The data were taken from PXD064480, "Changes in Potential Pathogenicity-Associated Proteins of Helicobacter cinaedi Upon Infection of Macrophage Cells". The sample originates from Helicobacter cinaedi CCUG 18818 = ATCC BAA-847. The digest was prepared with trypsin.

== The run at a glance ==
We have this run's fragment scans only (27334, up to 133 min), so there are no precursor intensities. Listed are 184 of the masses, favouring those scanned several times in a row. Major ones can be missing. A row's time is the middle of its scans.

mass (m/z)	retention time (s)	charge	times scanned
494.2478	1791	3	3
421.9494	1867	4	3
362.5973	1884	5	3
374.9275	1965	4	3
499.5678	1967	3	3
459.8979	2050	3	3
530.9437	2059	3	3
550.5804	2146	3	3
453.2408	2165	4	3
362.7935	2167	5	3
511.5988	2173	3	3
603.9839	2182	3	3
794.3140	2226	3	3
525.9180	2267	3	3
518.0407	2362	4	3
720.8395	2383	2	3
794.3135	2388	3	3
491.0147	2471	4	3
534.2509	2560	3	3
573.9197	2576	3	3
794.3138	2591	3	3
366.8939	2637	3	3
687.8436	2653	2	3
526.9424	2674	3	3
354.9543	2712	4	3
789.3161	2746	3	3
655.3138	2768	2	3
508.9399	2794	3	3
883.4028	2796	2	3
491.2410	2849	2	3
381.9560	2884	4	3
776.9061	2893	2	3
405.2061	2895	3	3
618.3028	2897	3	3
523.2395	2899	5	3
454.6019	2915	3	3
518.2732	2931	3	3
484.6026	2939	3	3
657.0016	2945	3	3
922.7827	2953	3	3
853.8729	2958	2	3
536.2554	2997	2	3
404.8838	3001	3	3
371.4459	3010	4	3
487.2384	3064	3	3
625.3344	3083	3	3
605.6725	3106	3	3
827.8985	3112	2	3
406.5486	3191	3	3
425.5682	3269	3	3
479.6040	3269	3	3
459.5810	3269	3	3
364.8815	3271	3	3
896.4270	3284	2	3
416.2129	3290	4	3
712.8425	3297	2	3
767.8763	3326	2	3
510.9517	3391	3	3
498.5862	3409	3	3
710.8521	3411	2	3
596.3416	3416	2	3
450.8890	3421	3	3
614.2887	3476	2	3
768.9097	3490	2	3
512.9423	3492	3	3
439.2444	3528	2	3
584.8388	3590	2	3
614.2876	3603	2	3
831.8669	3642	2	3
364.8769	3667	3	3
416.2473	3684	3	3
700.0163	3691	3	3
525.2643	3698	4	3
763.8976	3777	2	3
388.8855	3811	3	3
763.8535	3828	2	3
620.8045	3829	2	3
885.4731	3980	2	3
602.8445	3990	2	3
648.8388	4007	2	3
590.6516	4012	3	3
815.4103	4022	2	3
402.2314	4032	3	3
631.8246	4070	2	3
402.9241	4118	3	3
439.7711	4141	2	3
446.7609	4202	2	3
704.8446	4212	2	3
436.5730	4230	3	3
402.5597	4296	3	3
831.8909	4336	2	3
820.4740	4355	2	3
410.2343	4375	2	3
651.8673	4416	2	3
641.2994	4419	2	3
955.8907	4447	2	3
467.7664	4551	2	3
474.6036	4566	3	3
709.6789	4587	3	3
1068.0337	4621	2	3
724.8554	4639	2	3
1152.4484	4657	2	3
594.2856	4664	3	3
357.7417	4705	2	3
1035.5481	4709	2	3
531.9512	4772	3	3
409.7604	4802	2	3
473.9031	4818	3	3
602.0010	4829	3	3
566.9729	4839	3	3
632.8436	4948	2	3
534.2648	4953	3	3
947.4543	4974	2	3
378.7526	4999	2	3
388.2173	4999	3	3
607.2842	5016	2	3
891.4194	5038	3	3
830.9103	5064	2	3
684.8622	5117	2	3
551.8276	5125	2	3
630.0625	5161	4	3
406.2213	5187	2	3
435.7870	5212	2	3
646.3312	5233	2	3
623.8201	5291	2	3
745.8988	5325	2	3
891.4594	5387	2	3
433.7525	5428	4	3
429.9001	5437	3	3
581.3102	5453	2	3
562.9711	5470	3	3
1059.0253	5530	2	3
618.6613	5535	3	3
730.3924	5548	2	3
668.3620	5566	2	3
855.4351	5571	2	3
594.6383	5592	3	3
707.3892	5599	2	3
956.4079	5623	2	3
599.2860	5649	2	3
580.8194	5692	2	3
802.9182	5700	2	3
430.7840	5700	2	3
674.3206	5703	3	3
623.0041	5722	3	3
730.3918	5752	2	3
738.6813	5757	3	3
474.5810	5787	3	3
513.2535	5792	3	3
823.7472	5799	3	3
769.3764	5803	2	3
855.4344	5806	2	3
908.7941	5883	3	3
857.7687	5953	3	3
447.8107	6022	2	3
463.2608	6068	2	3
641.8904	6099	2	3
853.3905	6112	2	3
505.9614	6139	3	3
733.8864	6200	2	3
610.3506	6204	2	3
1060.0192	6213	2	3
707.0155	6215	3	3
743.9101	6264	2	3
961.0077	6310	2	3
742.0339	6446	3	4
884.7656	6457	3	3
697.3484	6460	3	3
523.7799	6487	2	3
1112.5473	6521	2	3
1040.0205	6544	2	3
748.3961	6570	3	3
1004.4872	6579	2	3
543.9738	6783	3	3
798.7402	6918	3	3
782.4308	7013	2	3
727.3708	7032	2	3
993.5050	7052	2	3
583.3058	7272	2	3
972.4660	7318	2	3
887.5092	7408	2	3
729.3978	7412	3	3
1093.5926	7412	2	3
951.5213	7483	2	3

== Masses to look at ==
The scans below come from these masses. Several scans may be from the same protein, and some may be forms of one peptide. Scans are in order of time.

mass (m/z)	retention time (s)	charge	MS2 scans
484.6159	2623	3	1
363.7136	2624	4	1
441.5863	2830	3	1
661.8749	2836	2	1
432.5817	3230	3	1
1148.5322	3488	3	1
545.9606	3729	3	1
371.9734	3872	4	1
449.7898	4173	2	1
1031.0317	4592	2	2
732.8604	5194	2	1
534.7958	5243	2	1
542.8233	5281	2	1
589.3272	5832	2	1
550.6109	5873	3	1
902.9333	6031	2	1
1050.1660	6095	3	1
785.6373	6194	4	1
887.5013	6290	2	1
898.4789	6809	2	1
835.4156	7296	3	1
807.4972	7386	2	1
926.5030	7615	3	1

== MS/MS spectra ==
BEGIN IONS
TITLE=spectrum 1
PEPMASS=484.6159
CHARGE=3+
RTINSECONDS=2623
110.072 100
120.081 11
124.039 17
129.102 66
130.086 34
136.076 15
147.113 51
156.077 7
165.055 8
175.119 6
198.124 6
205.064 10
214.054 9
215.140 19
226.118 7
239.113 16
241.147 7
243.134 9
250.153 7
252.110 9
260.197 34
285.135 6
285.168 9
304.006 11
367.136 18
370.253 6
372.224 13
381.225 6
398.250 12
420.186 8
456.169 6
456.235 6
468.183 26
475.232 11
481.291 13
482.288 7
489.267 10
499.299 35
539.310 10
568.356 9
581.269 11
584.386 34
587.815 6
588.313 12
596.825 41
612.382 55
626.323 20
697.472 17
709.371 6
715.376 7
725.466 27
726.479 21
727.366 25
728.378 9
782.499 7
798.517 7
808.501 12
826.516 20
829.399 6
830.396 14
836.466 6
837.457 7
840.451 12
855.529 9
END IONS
Rank 1: RQITIITHNDIK
Estimated confidence: secure
Competing matches: none
Annotated peaks:
imm. H	110.072
y1-H2O	129.102
b5	612.382
y1	147.113
b10²⁺	596.825
b4	499.299
a5	584.386
y2	260.197
y1-NH3	130.086
b6	725.466
internal THND	468.183
y6	727.366
b7	826.516
y5	626.323
internal IT	215.140
internal HND	367.136
a6	697.472
internal TH	239.113
b4-H2O	481.291
b7-H2O	808.501
b10-NH3²⁺	588.313
y7	840.451
b3	398.250
b9²⁺	539.310
y4	489.267
internal HN	252.110
b2	285.168
a7	798.517
b4²⁺	250.153
b4-H2O²⁺	241.147
b8²⁺	482.288
a3	370.253
b3-NH3	381.225
y6-H2O	709.371
b10-H2O²⁺	587.815

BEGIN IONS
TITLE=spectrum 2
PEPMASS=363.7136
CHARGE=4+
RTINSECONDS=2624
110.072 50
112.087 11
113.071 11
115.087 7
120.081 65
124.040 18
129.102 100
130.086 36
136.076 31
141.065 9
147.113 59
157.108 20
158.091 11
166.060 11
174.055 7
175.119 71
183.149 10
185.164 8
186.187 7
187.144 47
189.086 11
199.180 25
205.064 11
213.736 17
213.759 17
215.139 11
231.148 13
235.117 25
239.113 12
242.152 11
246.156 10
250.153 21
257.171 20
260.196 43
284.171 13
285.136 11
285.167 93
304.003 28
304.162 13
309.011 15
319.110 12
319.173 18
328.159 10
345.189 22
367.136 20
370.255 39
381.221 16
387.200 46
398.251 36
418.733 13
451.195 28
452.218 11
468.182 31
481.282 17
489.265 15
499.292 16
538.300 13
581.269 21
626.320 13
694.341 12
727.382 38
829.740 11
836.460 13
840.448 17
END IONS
Same neutral mass as scan 1, in a different charge state and at about the same time. Recurring here: that scan's b4, b4²⁺, y1, y2, y4, y5, y6 and y7.
Rank 1: RQITIITHNDIK
Estimated confidence: secure
Competing matches: none
Annotated peaks:
y1-H2O	129.102
b2	285.167
y1	147.113
imm. H	110.072
y2	260.196
a3	370.255
y6	727.382
y1-NH3	130.086
b3	398.251
internal THND	468.182
b4²⁺	250.153
internal HND	367.136
a2	257.171
b4-H2O	481.282
y7	840.448
b4	499.292
b3-NH3	381.221
y4	489.265
y5	626.320
imm. R-NH3	112.087

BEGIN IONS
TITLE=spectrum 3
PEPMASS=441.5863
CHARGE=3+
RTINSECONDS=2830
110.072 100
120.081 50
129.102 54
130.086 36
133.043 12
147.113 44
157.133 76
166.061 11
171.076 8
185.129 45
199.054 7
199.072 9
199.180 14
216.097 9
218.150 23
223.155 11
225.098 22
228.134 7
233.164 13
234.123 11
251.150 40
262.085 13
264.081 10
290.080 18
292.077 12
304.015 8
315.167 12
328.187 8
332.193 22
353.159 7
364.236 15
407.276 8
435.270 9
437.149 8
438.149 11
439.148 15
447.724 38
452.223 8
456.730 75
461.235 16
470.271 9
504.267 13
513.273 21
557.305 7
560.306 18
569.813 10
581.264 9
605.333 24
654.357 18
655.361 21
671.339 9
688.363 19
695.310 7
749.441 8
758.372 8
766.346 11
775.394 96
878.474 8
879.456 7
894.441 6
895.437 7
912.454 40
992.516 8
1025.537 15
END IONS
Rank 1: IAILHSQVENAK
Estimated confidence: secure
Competing matches: none
Annotated peaks:
imm. H	110.072
y7	775.394
a2	157.133
y8²⁺	456.730
y1-H2O	129.102
b2	185.129
y1	147.113
y8	912.454
internal LH	251.150
y8-H2O²⁺	447.724
y1-NH3	130.086
y11²⁺	605.333
y2	218.150
y3	332.193
internal HS	225.098
y9²⁺	513.273
y6	688.363
y5	560.306
y4	461.235
internal ILH	364.236
y9	1025.537
y9-H2O²⁺	504.267
y3-NH3	315.167
internal LH-CO	223.155
y10²⁺	569.813
internal AILH	435.270
y6-NH3	671.339
internal SQ	216.097
internal HSQV	452.223
y7-NH3	758.372
internal QV	228.134
internal HSQ	353.159
y8-H2O	894.441

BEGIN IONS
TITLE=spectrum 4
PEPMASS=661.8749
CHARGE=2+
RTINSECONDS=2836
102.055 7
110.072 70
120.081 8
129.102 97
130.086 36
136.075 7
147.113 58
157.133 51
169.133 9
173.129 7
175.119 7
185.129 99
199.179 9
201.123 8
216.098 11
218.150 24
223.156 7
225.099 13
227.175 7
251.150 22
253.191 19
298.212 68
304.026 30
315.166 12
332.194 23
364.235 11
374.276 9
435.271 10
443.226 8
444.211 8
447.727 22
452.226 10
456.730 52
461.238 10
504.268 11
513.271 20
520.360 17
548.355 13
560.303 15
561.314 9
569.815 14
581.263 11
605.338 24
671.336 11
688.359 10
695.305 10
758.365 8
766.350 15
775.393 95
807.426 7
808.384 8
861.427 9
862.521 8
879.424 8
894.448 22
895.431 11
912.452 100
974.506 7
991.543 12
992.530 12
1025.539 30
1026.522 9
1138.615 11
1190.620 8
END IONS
Same neutral mass as scan 3, in a different charge state and at about the same time. Recurring here: that scan's y6, y7, y8, y8²⁺, y9, y9²⁺, y10²⁺ and y11²⁺.
Rank 1: IAILHSQVENAK
Estimated confidence: secure
Competing matches: none
Annotated peaks:
y8	912.452
b2	185.129
y1-H2O	129.102
y7	775.393
imm. H	110.072
b3	298.212
y1	147.113
y8²⁺	456.730
a2	157.133
y1-NH3	130.086
y9	1025.539
y11²⁺	605.338
y2	218.150
y3	332.194
y8-H2O²⁺	447.727
y8-H2O	894.448
internal LH	251.150
y9²⁺	513.271
a5	520.360
y5	560.303
y10²⁺	569.815
b5	548.355
internal HS	225.099
y3-NH3	315.166
b9	991.543
internal ILH	364.235
y9-H2O²⁺	504.268
y10	1138.615
y8-NH3	895.431
internal SQ	216.098
y6-NH3	671.336
internal HSQV	452.226
y4	461.238
y6	688.359
internal AILH	435.271
internal IL-CO	199.179
y4-NH3	444.211
y4-H2O	443.226
b8	862.521
y2-NH3	201.123
y7-NH3	758.365
internal IL	227.175
imm. E	102.055
internal LH-CO	223.156

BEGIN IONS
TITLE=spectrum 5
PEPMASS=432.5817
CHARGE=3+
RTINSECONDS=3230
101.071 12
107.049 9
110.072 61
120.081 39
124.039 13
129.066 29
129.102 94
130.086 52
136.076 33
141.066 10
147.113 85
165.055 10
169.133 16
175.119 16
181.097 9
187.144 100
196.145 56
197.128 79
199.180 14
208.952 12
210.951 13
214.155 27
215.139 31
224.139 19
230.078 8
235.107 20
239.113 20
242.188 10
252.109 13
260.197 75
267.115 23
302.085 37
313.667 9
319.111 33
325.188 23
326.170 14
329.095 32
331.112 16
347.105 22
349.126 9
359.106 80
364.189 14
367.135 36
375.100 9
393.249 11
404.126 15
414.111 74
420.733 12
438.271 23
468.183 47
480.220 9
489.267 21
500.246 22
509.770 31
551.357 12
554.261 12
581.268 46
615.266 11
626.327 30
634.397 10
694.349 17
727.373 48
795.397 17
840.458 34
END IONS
Against scan 2, this peptide measures about 156.10 Da lighter. The peaks in common include that scan's y1, y2, y4, y5, y6 and y7.
Rank 1: QITIITHNDIK
Estimated confidence: secure
Competing matches: none
Annotated peaks:
y1-H2O	129.102
y1	147.113
y2	260.197
imm. H	110.072
y1-NH3	130.086
y6	727.373
internal THND	468.183
internal HND	367.135
y7	840.458
b9-H2O²⁺	509.770
y5	626.327
a2	214.155
b3-H2O	325.188
b4-H2O	438.271
y4	489.267
b2-H2O	224.139
y6²⁺	364.189
b3-NH3	326.170
y7²⁺	420.733
b5-H2O	551.357
a1	101.071
y2-H2O	242.188
internal HNDI	480.220
y5²⁺	313.667

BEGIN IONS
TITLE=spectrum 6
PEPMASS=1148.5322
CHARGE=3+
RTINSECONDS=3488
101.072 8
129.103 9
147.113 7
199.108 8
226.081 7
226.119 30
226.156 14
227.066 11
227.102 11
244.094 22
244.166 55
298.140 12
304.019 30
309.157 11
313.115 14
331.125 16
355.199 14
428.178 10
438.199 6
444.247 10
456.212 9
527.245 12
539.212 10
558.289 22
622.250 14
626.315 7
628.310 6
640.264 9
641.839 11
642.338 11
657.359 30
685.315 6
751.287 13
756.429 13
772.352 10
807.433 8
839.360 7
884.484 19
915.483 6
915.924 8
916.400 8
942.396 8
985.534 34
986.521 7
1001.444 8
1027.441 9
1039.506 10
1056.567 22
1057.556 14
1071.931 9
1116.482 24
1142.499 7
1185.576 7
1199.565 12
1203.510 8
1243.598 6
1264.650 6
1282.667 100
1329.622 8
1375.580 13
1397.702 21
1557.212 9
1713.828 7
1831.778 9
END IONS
Rank 1: no peptide assigned

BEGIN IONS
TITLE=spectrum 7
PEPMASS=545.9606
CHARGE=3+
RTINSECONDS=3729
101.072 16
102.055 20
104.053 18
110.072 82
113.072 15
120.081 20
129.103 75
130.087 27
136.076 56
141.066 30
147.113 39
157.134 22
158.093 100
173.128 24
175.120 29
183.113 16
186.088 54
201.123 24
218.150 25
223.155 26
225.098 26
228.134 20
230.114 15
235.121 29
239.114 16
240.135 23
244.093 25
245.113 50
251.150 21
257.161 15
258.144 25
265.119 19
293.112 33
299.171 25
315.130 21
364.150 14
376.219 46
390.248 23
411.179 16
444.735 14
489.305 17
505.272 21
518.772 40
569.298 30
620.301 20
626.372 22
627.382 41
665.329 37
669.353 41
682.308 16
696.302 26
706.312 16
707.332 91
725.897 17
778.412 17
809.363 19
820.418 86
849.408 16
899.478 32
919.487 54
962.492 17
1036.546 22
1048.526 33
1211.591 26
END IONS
Rank 1: NALSLTHC[Carbamidomethyl]LHITQK
Estimated confidence: secure
Competing matches: none
Annotated peaks:
a2	158.093
imm. H	110.072
y1-H2O	129.103
b2	186.088
y3	376.219
y11²⁺	669.353
y8²⁺	518.772
y1	147.113
y7	899.478
y9²⁺	569.298
y1-NH3	130.087
y2-NH3	258.144
b3	299.171
y8	1036.546
y12²⁺	725.897
y4	489.305
internal HC[Carbamidomethyl]L	411.179
imm. Q	101.072
y2-H2O	257.161
Probably co-isolated: INEAYEVLSDDSKR, charge 3, m/z 546.94; its peaks: y1 175.120, b2 228.134, y3 390.248, y4 505.272, y5 620.301, y6 707.332, y7 820.418, y8 919.487, y9 1048.526, y10 1211.591

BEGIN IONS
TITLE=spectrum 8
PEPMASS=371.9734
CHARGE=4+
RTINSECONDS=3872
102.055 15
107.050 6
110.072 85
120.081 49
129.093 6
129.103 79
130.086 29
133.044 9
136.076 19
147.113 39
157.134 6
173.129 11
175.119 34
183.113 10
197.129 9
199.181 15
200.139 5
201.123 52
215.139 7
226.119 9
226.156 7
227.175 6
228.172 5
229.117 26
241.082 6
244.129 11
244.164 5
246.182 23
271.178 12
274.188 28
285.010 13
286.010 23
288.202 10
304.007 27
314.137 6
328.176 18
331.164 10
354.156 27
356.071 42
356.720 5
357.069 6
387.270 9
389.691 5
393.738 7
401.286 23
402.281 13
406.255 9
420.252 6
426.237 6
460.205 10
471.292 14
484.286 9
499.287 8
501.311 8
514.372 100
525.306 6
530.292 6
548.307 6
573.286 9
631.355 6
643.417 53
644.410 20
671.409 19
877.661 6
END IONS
Rank 1: TSNNALLKEIILR
Estimated confidence: favoured
Competing matches: none
Annotated peaks:
y4	514.372
y5	643.417
y1	175.119
y3	401.286
imm. E	102.055
y2-NH3	271.178
y2	288.202

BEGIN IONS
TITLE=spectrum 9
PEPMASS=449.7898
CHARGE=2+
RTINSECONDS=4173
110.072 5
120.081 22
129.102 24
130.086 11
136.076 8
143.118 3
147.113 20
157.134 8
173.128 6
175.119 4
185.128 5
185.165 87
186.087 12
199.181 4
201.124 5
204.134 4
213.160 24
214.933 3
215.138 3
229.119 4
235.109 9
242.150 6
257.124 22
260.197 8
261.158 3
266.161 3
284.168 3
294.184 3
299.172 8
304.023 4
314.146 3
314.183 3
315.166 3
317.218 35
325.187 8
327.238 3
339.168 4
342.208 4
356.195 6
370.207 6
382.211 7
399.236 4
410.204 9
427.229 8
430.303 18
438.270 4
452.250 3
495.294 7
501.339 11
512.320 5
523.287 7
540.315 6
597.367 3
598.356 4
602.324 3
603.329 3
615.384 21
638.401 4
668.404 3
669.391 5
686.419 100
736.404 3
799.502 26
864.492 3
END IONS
Rank 1: VLANALGLK
Estimated confidence: secure
Competing matches: none
Annotated peaks:
y7	686.419
a2	185.165
y3	317.218
y8	799.502
b2	213.160
y1-H2O	129.102
internal ANA	257.124
y6	615.384
y1	147.113
y4	430.303
internal AN	186.087
y5	501.339
y1-NH3	130.086
internal LA-CO	157.134
y2	260.197
internal LAN	299.172
internal ALG	242.150
internal NALG	356.195
internal LANA	370.207
y7-NH3	669.391
internal LA	185.128
y6-NH3	598.356
b5-NH3	452.250

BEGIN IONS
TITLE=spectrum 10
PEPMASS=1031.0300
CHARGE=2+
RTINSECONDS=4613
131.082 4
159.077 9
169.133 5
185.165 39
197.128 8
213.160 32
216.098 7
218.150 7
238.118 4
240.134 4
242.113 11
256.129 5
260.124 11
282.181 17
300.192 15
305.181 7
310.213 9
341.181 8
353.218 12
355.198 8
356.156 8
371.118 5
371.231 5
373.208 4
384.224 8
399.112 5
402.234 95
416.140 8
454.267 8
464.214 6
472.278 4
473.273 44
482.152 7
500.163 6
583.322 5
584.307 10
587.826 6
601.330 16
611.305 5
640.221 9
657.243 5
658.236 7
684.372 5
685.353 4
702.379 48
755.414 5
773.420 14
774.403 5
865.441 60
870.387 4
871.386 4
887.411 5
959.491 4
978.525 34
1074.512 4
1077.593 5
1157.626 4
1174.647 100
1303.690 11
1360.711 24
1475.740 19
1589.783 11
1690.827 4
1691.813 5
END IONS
Rank 1: no confident match

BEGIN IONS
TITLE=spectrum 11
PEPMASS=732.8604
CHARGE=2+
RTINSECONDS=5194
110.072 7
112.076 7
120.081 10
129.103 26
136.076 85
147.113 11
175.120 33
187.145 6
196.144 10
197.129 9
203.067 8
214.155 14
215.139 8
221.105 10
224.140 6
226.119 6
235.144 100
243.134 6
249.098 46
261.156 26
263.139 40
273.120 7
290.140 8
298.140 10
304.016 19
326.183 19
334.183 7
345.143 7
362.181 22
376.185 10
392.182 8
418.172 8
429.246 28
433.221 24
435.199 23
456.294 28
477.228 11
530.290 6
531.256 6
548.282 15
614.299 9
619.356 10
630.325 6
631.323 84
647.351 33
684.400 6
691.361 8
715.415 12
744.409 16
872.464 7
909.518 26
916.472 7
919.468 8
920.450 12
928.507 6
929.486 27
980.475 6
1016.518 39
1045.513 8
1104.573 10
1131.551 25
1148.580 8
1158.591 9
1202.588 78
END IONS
Rank 1: YVADSGQIPMLDR
Estimated confidence: secure
Competing matches: none
Annotated peaks:
a2	235.144
imm. Y	136.076
y5	631.323
y11	1202.588
b2	263.139
y9	1016.518
y1	175.120
y8	929.486
y10	1131.551
y6	744.409
y5-NH3	614.299
internal DS	203.067
y2-NH3	273.120
y7	872.464

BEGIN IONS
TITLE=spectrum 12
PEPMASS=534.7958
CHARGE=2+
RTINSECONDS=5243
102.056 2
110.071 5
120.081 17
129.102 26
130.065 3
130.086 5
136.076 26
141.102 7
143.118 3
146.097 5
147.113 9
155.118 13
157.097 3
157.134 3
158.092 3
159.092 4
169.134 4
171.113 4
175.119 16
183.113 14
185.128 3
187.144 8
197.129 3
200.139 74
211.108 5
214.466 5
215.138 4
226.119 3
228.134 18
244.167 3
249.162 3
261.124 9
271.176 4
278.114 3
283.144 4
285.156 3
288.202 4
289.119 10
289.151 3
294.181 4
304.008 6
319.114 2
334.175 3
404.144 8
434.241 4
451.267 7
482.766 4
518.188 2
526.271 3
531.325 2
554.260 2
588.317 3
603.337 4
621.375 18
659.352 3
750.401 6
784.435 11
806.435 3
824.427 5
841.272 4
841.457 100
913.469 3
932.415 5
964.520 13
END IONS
Rank 1: NIGYGLYLR
Estimated confidence: secure
Competing matches: none
Annotated peaks:
y7	841.457
a2	200.139
imm. Y	136.076
b2	228.134
y5	621.375
y1	175.119
y6	784.435
y3	451.267
b2-NH3	211.108
y7-NH3	824.427
y3-NH3	434.241
y2-NH3	271.176
internal IG	171.113
y2	288.202
y1-NH3	158.092
internal GYG	278.114
b3	285.156
internal IG-CO	143.118
internal IGY	334.175

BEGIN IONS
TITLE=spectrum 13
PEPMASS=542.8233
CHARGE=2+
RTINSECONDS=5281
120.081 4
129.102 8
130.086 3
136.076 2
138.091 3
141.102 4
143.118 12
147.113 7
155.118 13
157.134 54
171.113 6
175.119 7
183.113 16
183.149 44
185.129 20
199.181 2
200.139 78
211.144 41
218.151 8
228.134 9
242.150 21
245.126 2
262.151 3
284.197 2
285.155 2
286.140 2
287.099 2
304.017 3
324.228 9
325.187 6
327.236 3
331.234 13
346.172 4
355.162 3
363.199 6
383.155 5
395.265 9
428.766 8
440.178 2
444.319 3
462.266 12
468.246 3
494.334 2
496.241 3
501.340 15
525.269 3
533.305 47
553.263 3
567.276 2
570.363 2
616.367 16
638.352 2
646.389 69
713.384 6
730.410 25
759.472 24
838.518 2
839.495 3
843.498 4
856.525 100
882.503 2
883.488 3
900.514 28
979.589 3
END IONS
Rank 1: ALGLNN[Deamidated]GILAK
Estimated confidence: secure
Competing matches: none
Annotated peaks:
y2-H2O	200.139
a2	157.134
y9	900.514
y7	730.410
b3	242.150
b2	185.129
y6	616.367
y5	501.340
y3	331.234
y2	218.151
y1-H2O	129.102
y1	147.113
y7-NH3	713.384
y8	843.498
y1-NH3	130.086
y9-NH3	883.488
y4	444.319
internal N[Deamidated]GI	286.140
internal NN[Deamidated]G	287.099
internal GLN	285.155
internal LGL	284.197
b6-NH3	567.276

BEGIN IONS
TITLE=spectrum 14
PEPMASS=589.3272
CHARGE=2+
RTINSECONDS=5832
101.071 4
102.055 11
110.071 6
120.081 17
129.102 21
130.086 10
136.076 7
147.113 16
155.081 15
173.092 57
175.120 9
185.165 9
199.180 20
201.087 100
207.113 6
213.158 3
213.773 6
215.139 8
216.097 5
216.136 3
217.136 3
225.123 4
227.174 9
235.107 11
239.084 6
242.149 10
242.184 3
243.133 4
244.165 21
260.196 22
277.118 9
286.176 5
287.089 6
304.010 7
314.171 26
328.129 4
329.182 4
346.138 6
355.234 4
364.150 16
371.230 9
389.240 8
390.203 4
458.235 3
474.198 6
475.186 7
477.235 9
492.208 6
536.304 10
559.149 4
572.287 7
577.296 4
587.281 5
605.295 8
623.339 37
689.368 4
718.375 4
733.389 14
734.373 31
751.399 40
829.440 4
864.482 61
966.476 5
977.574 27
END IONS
Rank 1: AEILQSFELK
Estimated confidence: secure
Competing matches: none
Annotated peaks:
b2	201.087
y7	864.482
a2	173.092
y6	751.399
y5	623.339
y6-NH3	734.373
y8	977.574
b3	314.171
y2	260.196
y1-H2O	129.102
internal IL-CO	199.180
imm. F	120.081
y1	147.113
internal SFE	364.150
y6-H2O	733.389
imm. E	102.055
internal SF	235.107
y4	536.304
y1-NH3	130.086
internal LQ	242.149
internal FE	277.118
internal SFEL	477.235
y3-H2O	371.230
internal IL	227.174
internal EI-CO	215.139
y3	389.240
internal QSFE	492.208
internal SF-CO	207.113
internal SFE-H2O	346.138
a3	286.176
internal QS	216.097
internal LQS	329.182
imm. Q	101.071
internal ILQ	355.234
internal EI-H2O	225.123
internal FEL	390.203
internal EI	243.133
y2-H2O	242.184

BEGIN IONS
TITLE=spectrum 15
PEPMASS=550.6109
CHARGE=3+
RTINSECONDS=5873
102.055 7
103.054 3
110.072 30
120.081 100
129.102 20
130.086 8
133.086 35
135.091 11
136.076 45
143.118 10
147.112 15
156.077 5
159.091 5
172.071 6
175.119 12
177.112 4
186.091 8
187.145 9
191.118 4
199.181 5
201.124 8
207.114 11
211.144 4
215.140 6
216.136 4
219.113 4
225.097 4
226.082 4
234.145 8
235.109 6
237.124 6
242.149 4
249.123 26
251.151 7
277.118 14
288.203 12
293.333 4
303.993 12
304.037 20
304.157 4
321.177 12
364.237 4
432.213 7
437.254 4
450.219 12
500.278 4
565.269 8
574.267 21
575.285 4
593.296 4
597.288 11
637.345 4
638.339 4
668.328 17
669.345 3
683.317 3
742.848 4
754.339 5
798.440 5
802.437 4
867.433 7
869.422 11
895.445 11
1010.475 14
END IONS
Rank 1: FEILHN[Deamidated]GGIAFESSK
Estimated confidence: secure
Competing matches: none
Annotated peaks:
imm. F	120.081
imm. H	110.072
a2	249.123
y11²⁺	574.267
y1-H2O	129.102
y6	668.328
y1	147.112
b2	277.118
y10	1010.475
y4	450.219
y3	321.177
y9	895.445
y5	597.288
b8	869.422
y11-H2O²⁺	565.269
y1-NH3	130.086
y2	234.145
internal LH	251.151
y4-H2O	432.213
imm. E	102.055
y2-H2O	216.136
internal AF-CO	191.118
internal GIA	242.149
internal AF	219.113

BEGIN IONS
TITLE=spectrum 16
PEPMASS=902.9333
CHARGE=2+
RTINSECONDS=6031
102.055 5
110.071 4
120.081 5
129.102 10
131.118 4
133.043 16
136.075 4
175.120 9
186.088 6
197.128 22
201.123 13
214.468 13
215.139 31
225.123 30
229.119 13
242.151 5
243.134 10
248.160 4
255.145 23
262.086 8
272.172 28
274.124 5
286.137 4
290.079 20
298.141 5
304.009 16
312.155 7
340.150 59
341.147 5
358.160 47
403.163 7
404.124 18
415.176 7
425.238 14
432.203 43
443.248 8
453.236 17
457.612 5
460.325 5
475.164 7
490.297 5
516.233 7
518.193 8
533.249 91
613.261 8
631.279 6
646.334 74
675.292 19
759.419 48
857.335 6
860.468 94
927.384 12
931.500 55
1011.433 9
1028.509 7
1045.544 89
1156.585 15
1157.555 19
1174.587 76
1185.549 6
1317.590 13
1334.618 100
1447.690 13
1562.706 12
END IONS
Rank 1: ELDLC[Carbamidomethyl]ENATLITC[Carbamidomethyl]PR
Estimated confidence: secure
Competing matches: none
Annotated peaks:
y11	1334.618
y7	860.468
y4	533.249
y9	1045.544
y10	1174.587
y5	646.334
b3-H2O	340.150
y8	931.500
y6	759.419
b3	358.160
y3	432.203
a2	215.139
b2-H2O	225.123
y2	272.172
y2-NH3	255.145
internal C[Carbamidomethyl]E	290.079
y10-NH3	1157.555
internal C[Carbamidomethyl]EN	404.124
b4-H2O	453.236
imm. C(cam)	133.043
y10-H2O	1156.585
internal LD-CO	201.123
y11-NH3	1317.590
internal LD	229.119
y12	1447.690
b8-H2O	927.384
b2	243.134
y1	175.120
internal DLC[Carbamidomethyl]E	518.193
internal TC[Carbamidomethyl]	262.086
b5-H2O	613.261
y3-NH3	415.176
y9-NH3	1028.509
internal LC[Carbamidomethyl]E	403.163
internal C[Carbamidomethyl]ENA	475.164
b5	631.279
b7-NH3	857.335
internal NA	186.088
a1	102.055
internal LC[Carbamidomethyl]	274.124

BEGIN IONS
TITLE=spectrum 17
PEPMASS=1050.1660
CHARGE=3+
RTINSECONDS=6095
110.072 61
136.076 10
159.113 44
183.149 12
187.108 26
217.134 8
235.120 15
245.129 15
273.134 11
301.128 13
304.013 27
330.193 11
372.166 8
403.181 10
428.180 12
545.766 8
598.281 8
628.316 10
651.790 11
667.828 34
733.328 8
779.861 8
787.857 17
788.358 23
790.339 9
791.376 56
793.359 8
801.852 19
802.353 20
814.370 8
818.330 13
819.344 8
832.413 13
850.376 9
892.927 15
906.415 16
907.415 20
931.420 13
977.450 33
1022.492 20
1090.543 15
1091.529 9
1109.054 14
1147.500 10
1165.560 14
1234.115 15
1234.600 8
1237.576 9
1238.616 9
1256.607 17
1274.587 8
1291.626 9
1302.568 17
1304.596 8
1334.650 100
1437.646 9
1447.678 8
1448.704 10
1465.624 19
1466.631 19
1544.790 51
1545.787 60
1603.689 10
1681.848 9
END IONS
Rank 1: no peptide assigned

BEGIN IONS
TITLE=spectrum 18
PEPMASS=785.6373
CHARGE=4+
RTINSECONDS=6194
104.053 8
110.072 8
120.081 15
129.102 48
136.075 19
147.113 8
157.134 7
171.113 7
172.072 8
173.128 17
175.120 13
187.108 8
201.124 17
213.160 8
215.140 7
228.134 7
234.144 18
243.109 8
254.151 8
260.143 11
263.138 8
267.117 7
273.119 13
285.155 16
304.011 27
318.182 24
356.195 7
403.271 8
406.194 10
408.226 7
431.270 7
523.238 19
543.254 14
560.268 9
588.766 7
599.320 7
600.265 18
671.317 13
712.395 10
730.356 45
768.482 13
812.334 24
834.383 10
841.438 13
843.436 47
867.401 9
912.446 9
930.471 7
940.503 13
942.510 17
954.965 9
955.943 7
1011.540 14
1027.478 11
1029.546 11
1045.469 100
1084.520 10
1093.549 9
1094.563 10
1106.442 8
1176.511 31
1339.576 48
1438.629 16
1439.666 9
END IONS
Rank 1: unknown

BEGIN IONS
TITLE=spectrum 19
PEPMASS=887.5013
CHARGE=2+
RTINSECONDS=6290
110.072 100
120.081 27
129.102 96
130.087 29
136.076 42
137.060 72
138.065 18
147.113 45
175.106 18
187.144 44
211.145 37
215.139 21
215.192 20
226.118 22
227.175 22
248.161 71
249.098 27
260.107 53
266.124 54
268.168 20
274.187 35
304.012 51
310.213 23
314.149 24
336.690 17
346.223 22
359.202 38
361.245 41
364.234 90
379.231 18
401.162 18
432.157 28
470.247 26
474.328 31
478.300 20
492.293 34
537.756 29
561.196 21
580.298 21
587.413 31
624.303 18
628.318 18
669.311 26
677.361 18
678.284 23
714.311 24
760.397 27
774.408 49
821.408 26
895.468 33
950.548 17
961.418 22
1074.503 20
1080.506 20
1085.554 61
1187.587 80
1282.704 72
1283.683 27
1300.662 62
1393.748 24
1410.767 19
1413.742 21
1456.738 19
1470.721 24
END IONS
Rank 1: LLHQGQFAYEILLTK
Estimated confidence: secure
Competing matches: none
Annotated peaks:
imm. H	110.072
y1-H2O	129.102
b3	364.234
b10	1187.587
y11	1282.704
y2	248.161
b11	1300.662
internal HQ	266.124
y13²⁺	774.408
y1	147.113
internal LT-CO	187.144
imm. Y	136.076
y3	361.245
b4	492.293
b8	895.468
y4	474.328
y5	587.413
y1-NH3	130.087
imm. F	120.081
y12-NH3	1393.748
b3-H2O	346.223
b2	227.175
b12	1413.742
internal LT	215.139
y12	1410.767
y8	950.548

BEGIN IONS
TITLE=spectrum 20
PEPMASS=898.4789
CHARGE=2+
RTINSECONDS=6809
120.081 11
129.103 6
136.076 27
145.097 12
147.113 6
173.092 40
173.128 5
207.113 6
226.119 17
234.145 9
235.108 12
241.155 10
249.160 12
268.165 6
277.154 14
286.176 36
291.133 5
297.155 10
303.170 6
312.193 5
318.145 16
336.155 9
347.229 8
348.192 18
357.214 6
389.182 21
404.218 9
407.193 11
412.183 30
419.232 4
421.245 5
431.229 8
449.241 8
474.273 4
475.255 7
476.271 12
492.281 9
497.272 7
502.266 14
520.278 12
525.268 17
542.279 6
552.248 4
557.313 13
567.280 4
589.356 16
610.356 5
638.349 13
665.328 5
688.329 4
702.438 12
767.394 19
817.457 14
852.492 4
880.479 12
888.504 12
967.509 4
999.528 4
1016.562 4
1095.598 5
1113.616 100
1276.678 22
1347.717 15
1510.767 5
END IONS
Rank 1: TALYAYPQADILELSK
Estimated confidence: secure
Competing matches: none
Annotated peaks:
y10	1113.616
b2	173.092
b3	286.176
internal PQAD	412.183
imm. Y	136.076
y11	1276.678
internal YPQ	389.182
internal ALY	348.192
internal PQ	226.119
internal PQADI	525.268
y5	589.356
y12	1347.717
b5-H2O	502.266
internal LY	277.154
internal PQADIL	638.349
y10²⁺	557.313
y6	702.438
y8	888.504
b5	520.278
a2	145.097
internal YA	235.108
internal LY-CO	249.160
y4	476.271
internal PQA	297.155
y2	234.145
a5	492.281
b4	449.241
b4-H2O	431.229
y3	347.229
y1-H2O	129.103
internal YA-CO	207.113
b3-H2O	268.165
y1	147.113
a4	421.245
b6-H2O	665.328
y13	1510.767
y10-H2O	1095.598
y9	1016.562
internal ALYA	419.232
y9-NH3	999.528

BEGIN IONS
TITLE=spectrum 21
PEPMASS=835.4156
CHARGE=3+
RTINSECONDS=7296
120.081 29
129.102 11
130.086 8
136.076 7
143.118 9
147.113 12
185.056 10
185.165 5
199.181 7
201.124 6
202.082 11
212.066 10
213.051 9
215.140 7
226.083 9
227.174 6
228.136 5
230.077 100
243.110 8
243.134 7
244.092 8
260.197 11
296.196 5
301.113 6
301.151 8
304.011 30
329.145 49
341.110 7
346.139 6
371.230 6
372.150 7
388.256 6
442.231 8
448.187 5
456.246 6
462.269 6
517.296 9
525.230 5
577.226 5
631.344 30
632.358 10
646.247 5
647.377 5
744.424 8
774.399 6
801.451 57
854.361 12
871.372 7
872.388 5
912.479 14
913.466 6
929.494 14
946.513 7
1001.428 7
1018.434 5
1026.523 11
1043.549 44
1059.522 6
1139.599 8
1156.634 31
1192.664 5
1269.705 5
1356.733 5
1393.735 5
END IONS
Rank 1: DNVLENDAFESIINQGINEQLK isolated at M+1
Estimated confidence: secure
Competing matches: none
Annotated peaks:
b2	230.077
y7	801.451
b3	329.145
y9	1043.549
y10	1156.634
y5	631.344
imm. F	120.081
y8-NH3	912.479
y8	929.494
y1	147.113
b8-NH3	854.361
a2	202.082
y1-H2O	129.102
y2	260.197
y9-NH3	1026.523
b2-H2O	212.066
y4	517.296
b2-NH3	213.051
internal EN-H2O	226.083
a3	301.151
b4	442.231
y10-NH3	1139.599
internal EN	244.092
internal NQ	243.110
y6	744.424
y1-NH3	130.086
internal LE-CO	215.140
internal II-CO	199.181
internal NEQ	372.150
internal LE	243.134
b9-NH3	1001.428
b8	871.372
y8-H2O²⁺	456.246
internal SI	201.124
y3-NH3	371.230
internal NDA	301.113
internal II	227.174
y3	388.256
y12	1356.733
b9	1018.434
internal IN	228.136
y11	1269.705

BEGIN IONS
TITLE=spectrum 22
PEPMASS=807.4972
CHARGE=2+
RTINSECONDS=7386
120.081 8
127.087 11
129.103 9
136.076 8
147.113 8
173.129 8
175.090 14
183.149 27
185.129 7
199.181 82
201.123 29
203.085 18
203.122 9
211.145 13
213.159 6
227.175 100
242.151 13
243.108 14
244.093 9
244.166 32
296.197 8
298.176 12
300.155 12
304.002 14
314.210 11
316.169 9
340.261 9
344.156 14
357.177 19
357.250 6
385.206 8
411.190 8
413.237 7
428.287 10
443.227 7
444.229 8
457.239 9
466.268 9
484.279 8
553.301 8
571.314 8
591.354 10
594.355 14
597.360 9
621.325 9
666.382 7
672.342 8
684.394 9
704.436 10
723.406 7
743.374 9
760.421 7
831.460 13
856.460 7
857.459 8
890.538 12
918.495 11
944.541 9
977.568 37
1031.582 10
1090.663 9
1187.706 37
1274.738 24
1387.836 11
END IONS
Rank 1: ILISPISSVLYALPK
Estimated confidence: secure
Competing matches: none
Annotated peaks:
b2	227.175
a2	199.181
y9	977.568
y11	1187.706
y2	244.166
internal IS	201.123
internal PI-CO	183.149
y12	1274.738
y11²⁺	594.355
internal PI	211.145
y8	890.538
internal ISP	298.176
y13	1387.836
internal LIS	314.210
y4	428.287
y5	591.354
y6	704.436
internal PISSVL	597.360
y10	1090.663
b3	340.261
y1-H2O	129.103
internal PISSV	484.279
internal LIS-H2O	296.197
imm. Y	136.076
internal IS-CO	173.129
y1	147.113
internal SPIS	385.206
internal AL	185.129
internal VL	213.159
y3	357.250

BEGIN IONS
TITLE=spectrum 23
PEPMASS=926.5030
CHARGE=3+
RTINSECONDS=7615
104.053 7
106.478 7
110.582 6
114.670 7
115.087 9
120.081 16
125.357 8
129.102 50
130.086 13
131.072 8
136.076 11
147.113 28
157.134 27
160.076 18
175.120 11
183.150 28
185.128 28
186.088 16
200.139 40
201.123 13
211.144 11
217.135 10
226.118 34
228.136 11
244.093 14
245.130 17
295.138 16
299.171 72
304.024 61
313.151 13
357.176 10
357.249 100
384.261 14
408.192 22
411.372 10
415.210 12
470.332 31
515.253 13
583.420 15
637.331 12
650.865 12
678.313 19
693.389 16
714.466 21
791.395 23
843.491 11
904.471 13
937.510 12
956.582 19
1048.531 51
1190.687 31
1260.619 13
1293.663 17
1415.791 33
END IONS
Rank 1: LANIENAKPFYTPQSFLEMLLPIK
Estimated confidence: probable
Competing matches: none
Annotated peaks:
y3	357.249
b3	299.171
y1-H2O	129.102
internal AK	200.139
internal PQ	226.118
y12	1415.791
y4	470.332
y10	1190.687
internal LP-CO	183.150
y1	147.113
b2	185.128
a2	157.134
internal PFY	408.192
y8	956.582
internal PF	245.130
internal AN	186.088
internal PQS-H2O	295.138
imm. F	120.081
y5	583.420
internal EN	244.093
y1-NH3	130.086
internal PQS	313.151
b6-H2O	637.331
y11-H2O²⁺	650.865
internal LP	211.144
y7	843.491
imm. Y	136.076
internal NIE	357.176
internal PF-CO	217.135
imm. M	104.053

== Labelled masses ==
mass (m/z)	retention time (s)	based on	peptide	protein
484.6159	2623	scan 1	RQITIITHNDIK	mfd
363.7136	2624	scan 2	RQITIITHNDIK	mfd
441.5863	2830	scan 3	IAILHSQVENAK	mfd
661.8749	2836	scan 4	IAILHSQVENAK	mfd
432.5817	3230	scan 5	QITIITHNDIK	mfd
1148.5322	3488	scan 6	unknown	-
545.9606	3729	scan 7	NALSLTHC[Carbamidomethyl]LHITQK	Amidohydrolase family protein (A0AAI8MME7)
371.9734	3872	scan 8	TSNNALLKEIILR (uncertain)	mfd, if the peptide is right
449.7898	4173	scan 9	VLANALGLK	mfd
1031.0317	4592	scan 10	unknown	-
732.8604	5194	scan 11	YVADSGQIPMLDR	mfd
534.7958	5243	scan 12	NIGYGLYLR	mfd
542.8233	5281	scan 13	ALGLNN[Deamidated]GILAK	Amidohydrolase family protein (A0AAI8MME7)
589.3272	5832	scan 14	AEILQSFELK	mfd
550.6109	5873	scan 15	FEILHN[Deamidated]GGIAFESSK	Amidohydrolase family protein (A0AAI8MME7)
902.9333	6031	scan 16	ELDLC[Carbamidomethyl]ENATLITC[Carbamidomethyl]PR	Amidohydrolase family protein (A0AAI8MME7)
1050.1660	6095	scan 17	unknown	-
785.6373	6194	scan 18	unknown	-
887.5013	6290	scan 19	LLHQGQFAYEILLTK	mfd
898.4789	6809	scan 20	TALYAYPQADILELSK	Amidohydrolase family protein (A0AAI8MME7)
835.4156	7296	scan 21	DNVLENDAFESIINQGINEQLK isolated at M+1	Amidohydrolase family protein (A0AAI8MME7)
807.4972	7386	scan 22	ILISPISSVLYALPK	mfd
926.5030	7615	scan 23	LANIENAKPFYTPQSFLEMLLPIK	Amidohydrolase family protein (A0AAI8MME7)

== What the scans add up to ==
- Scans 1, 2, 3, 4, 5, 9, 11, 12, 14, 19 and 22: 9 peptides of Transcription-repair-coupling factor (mfd, A0AAI8MJG0). These scans cover residues 9-23, 82-106, 299-310, 419-431, 723-734, 854-862 and 948-956 of its 1005 residues. Scan 8 may belong here too.
- Scans 7, 13, 15, 16, 20, 21 and 23: 7 peptides of Amidohydrolase family protein (HCBAA847_0977, A0AAI8MME7). These scans cover residues 17-31, 97-118, 239-291, 332-347 and 360-370 of its 418 residues.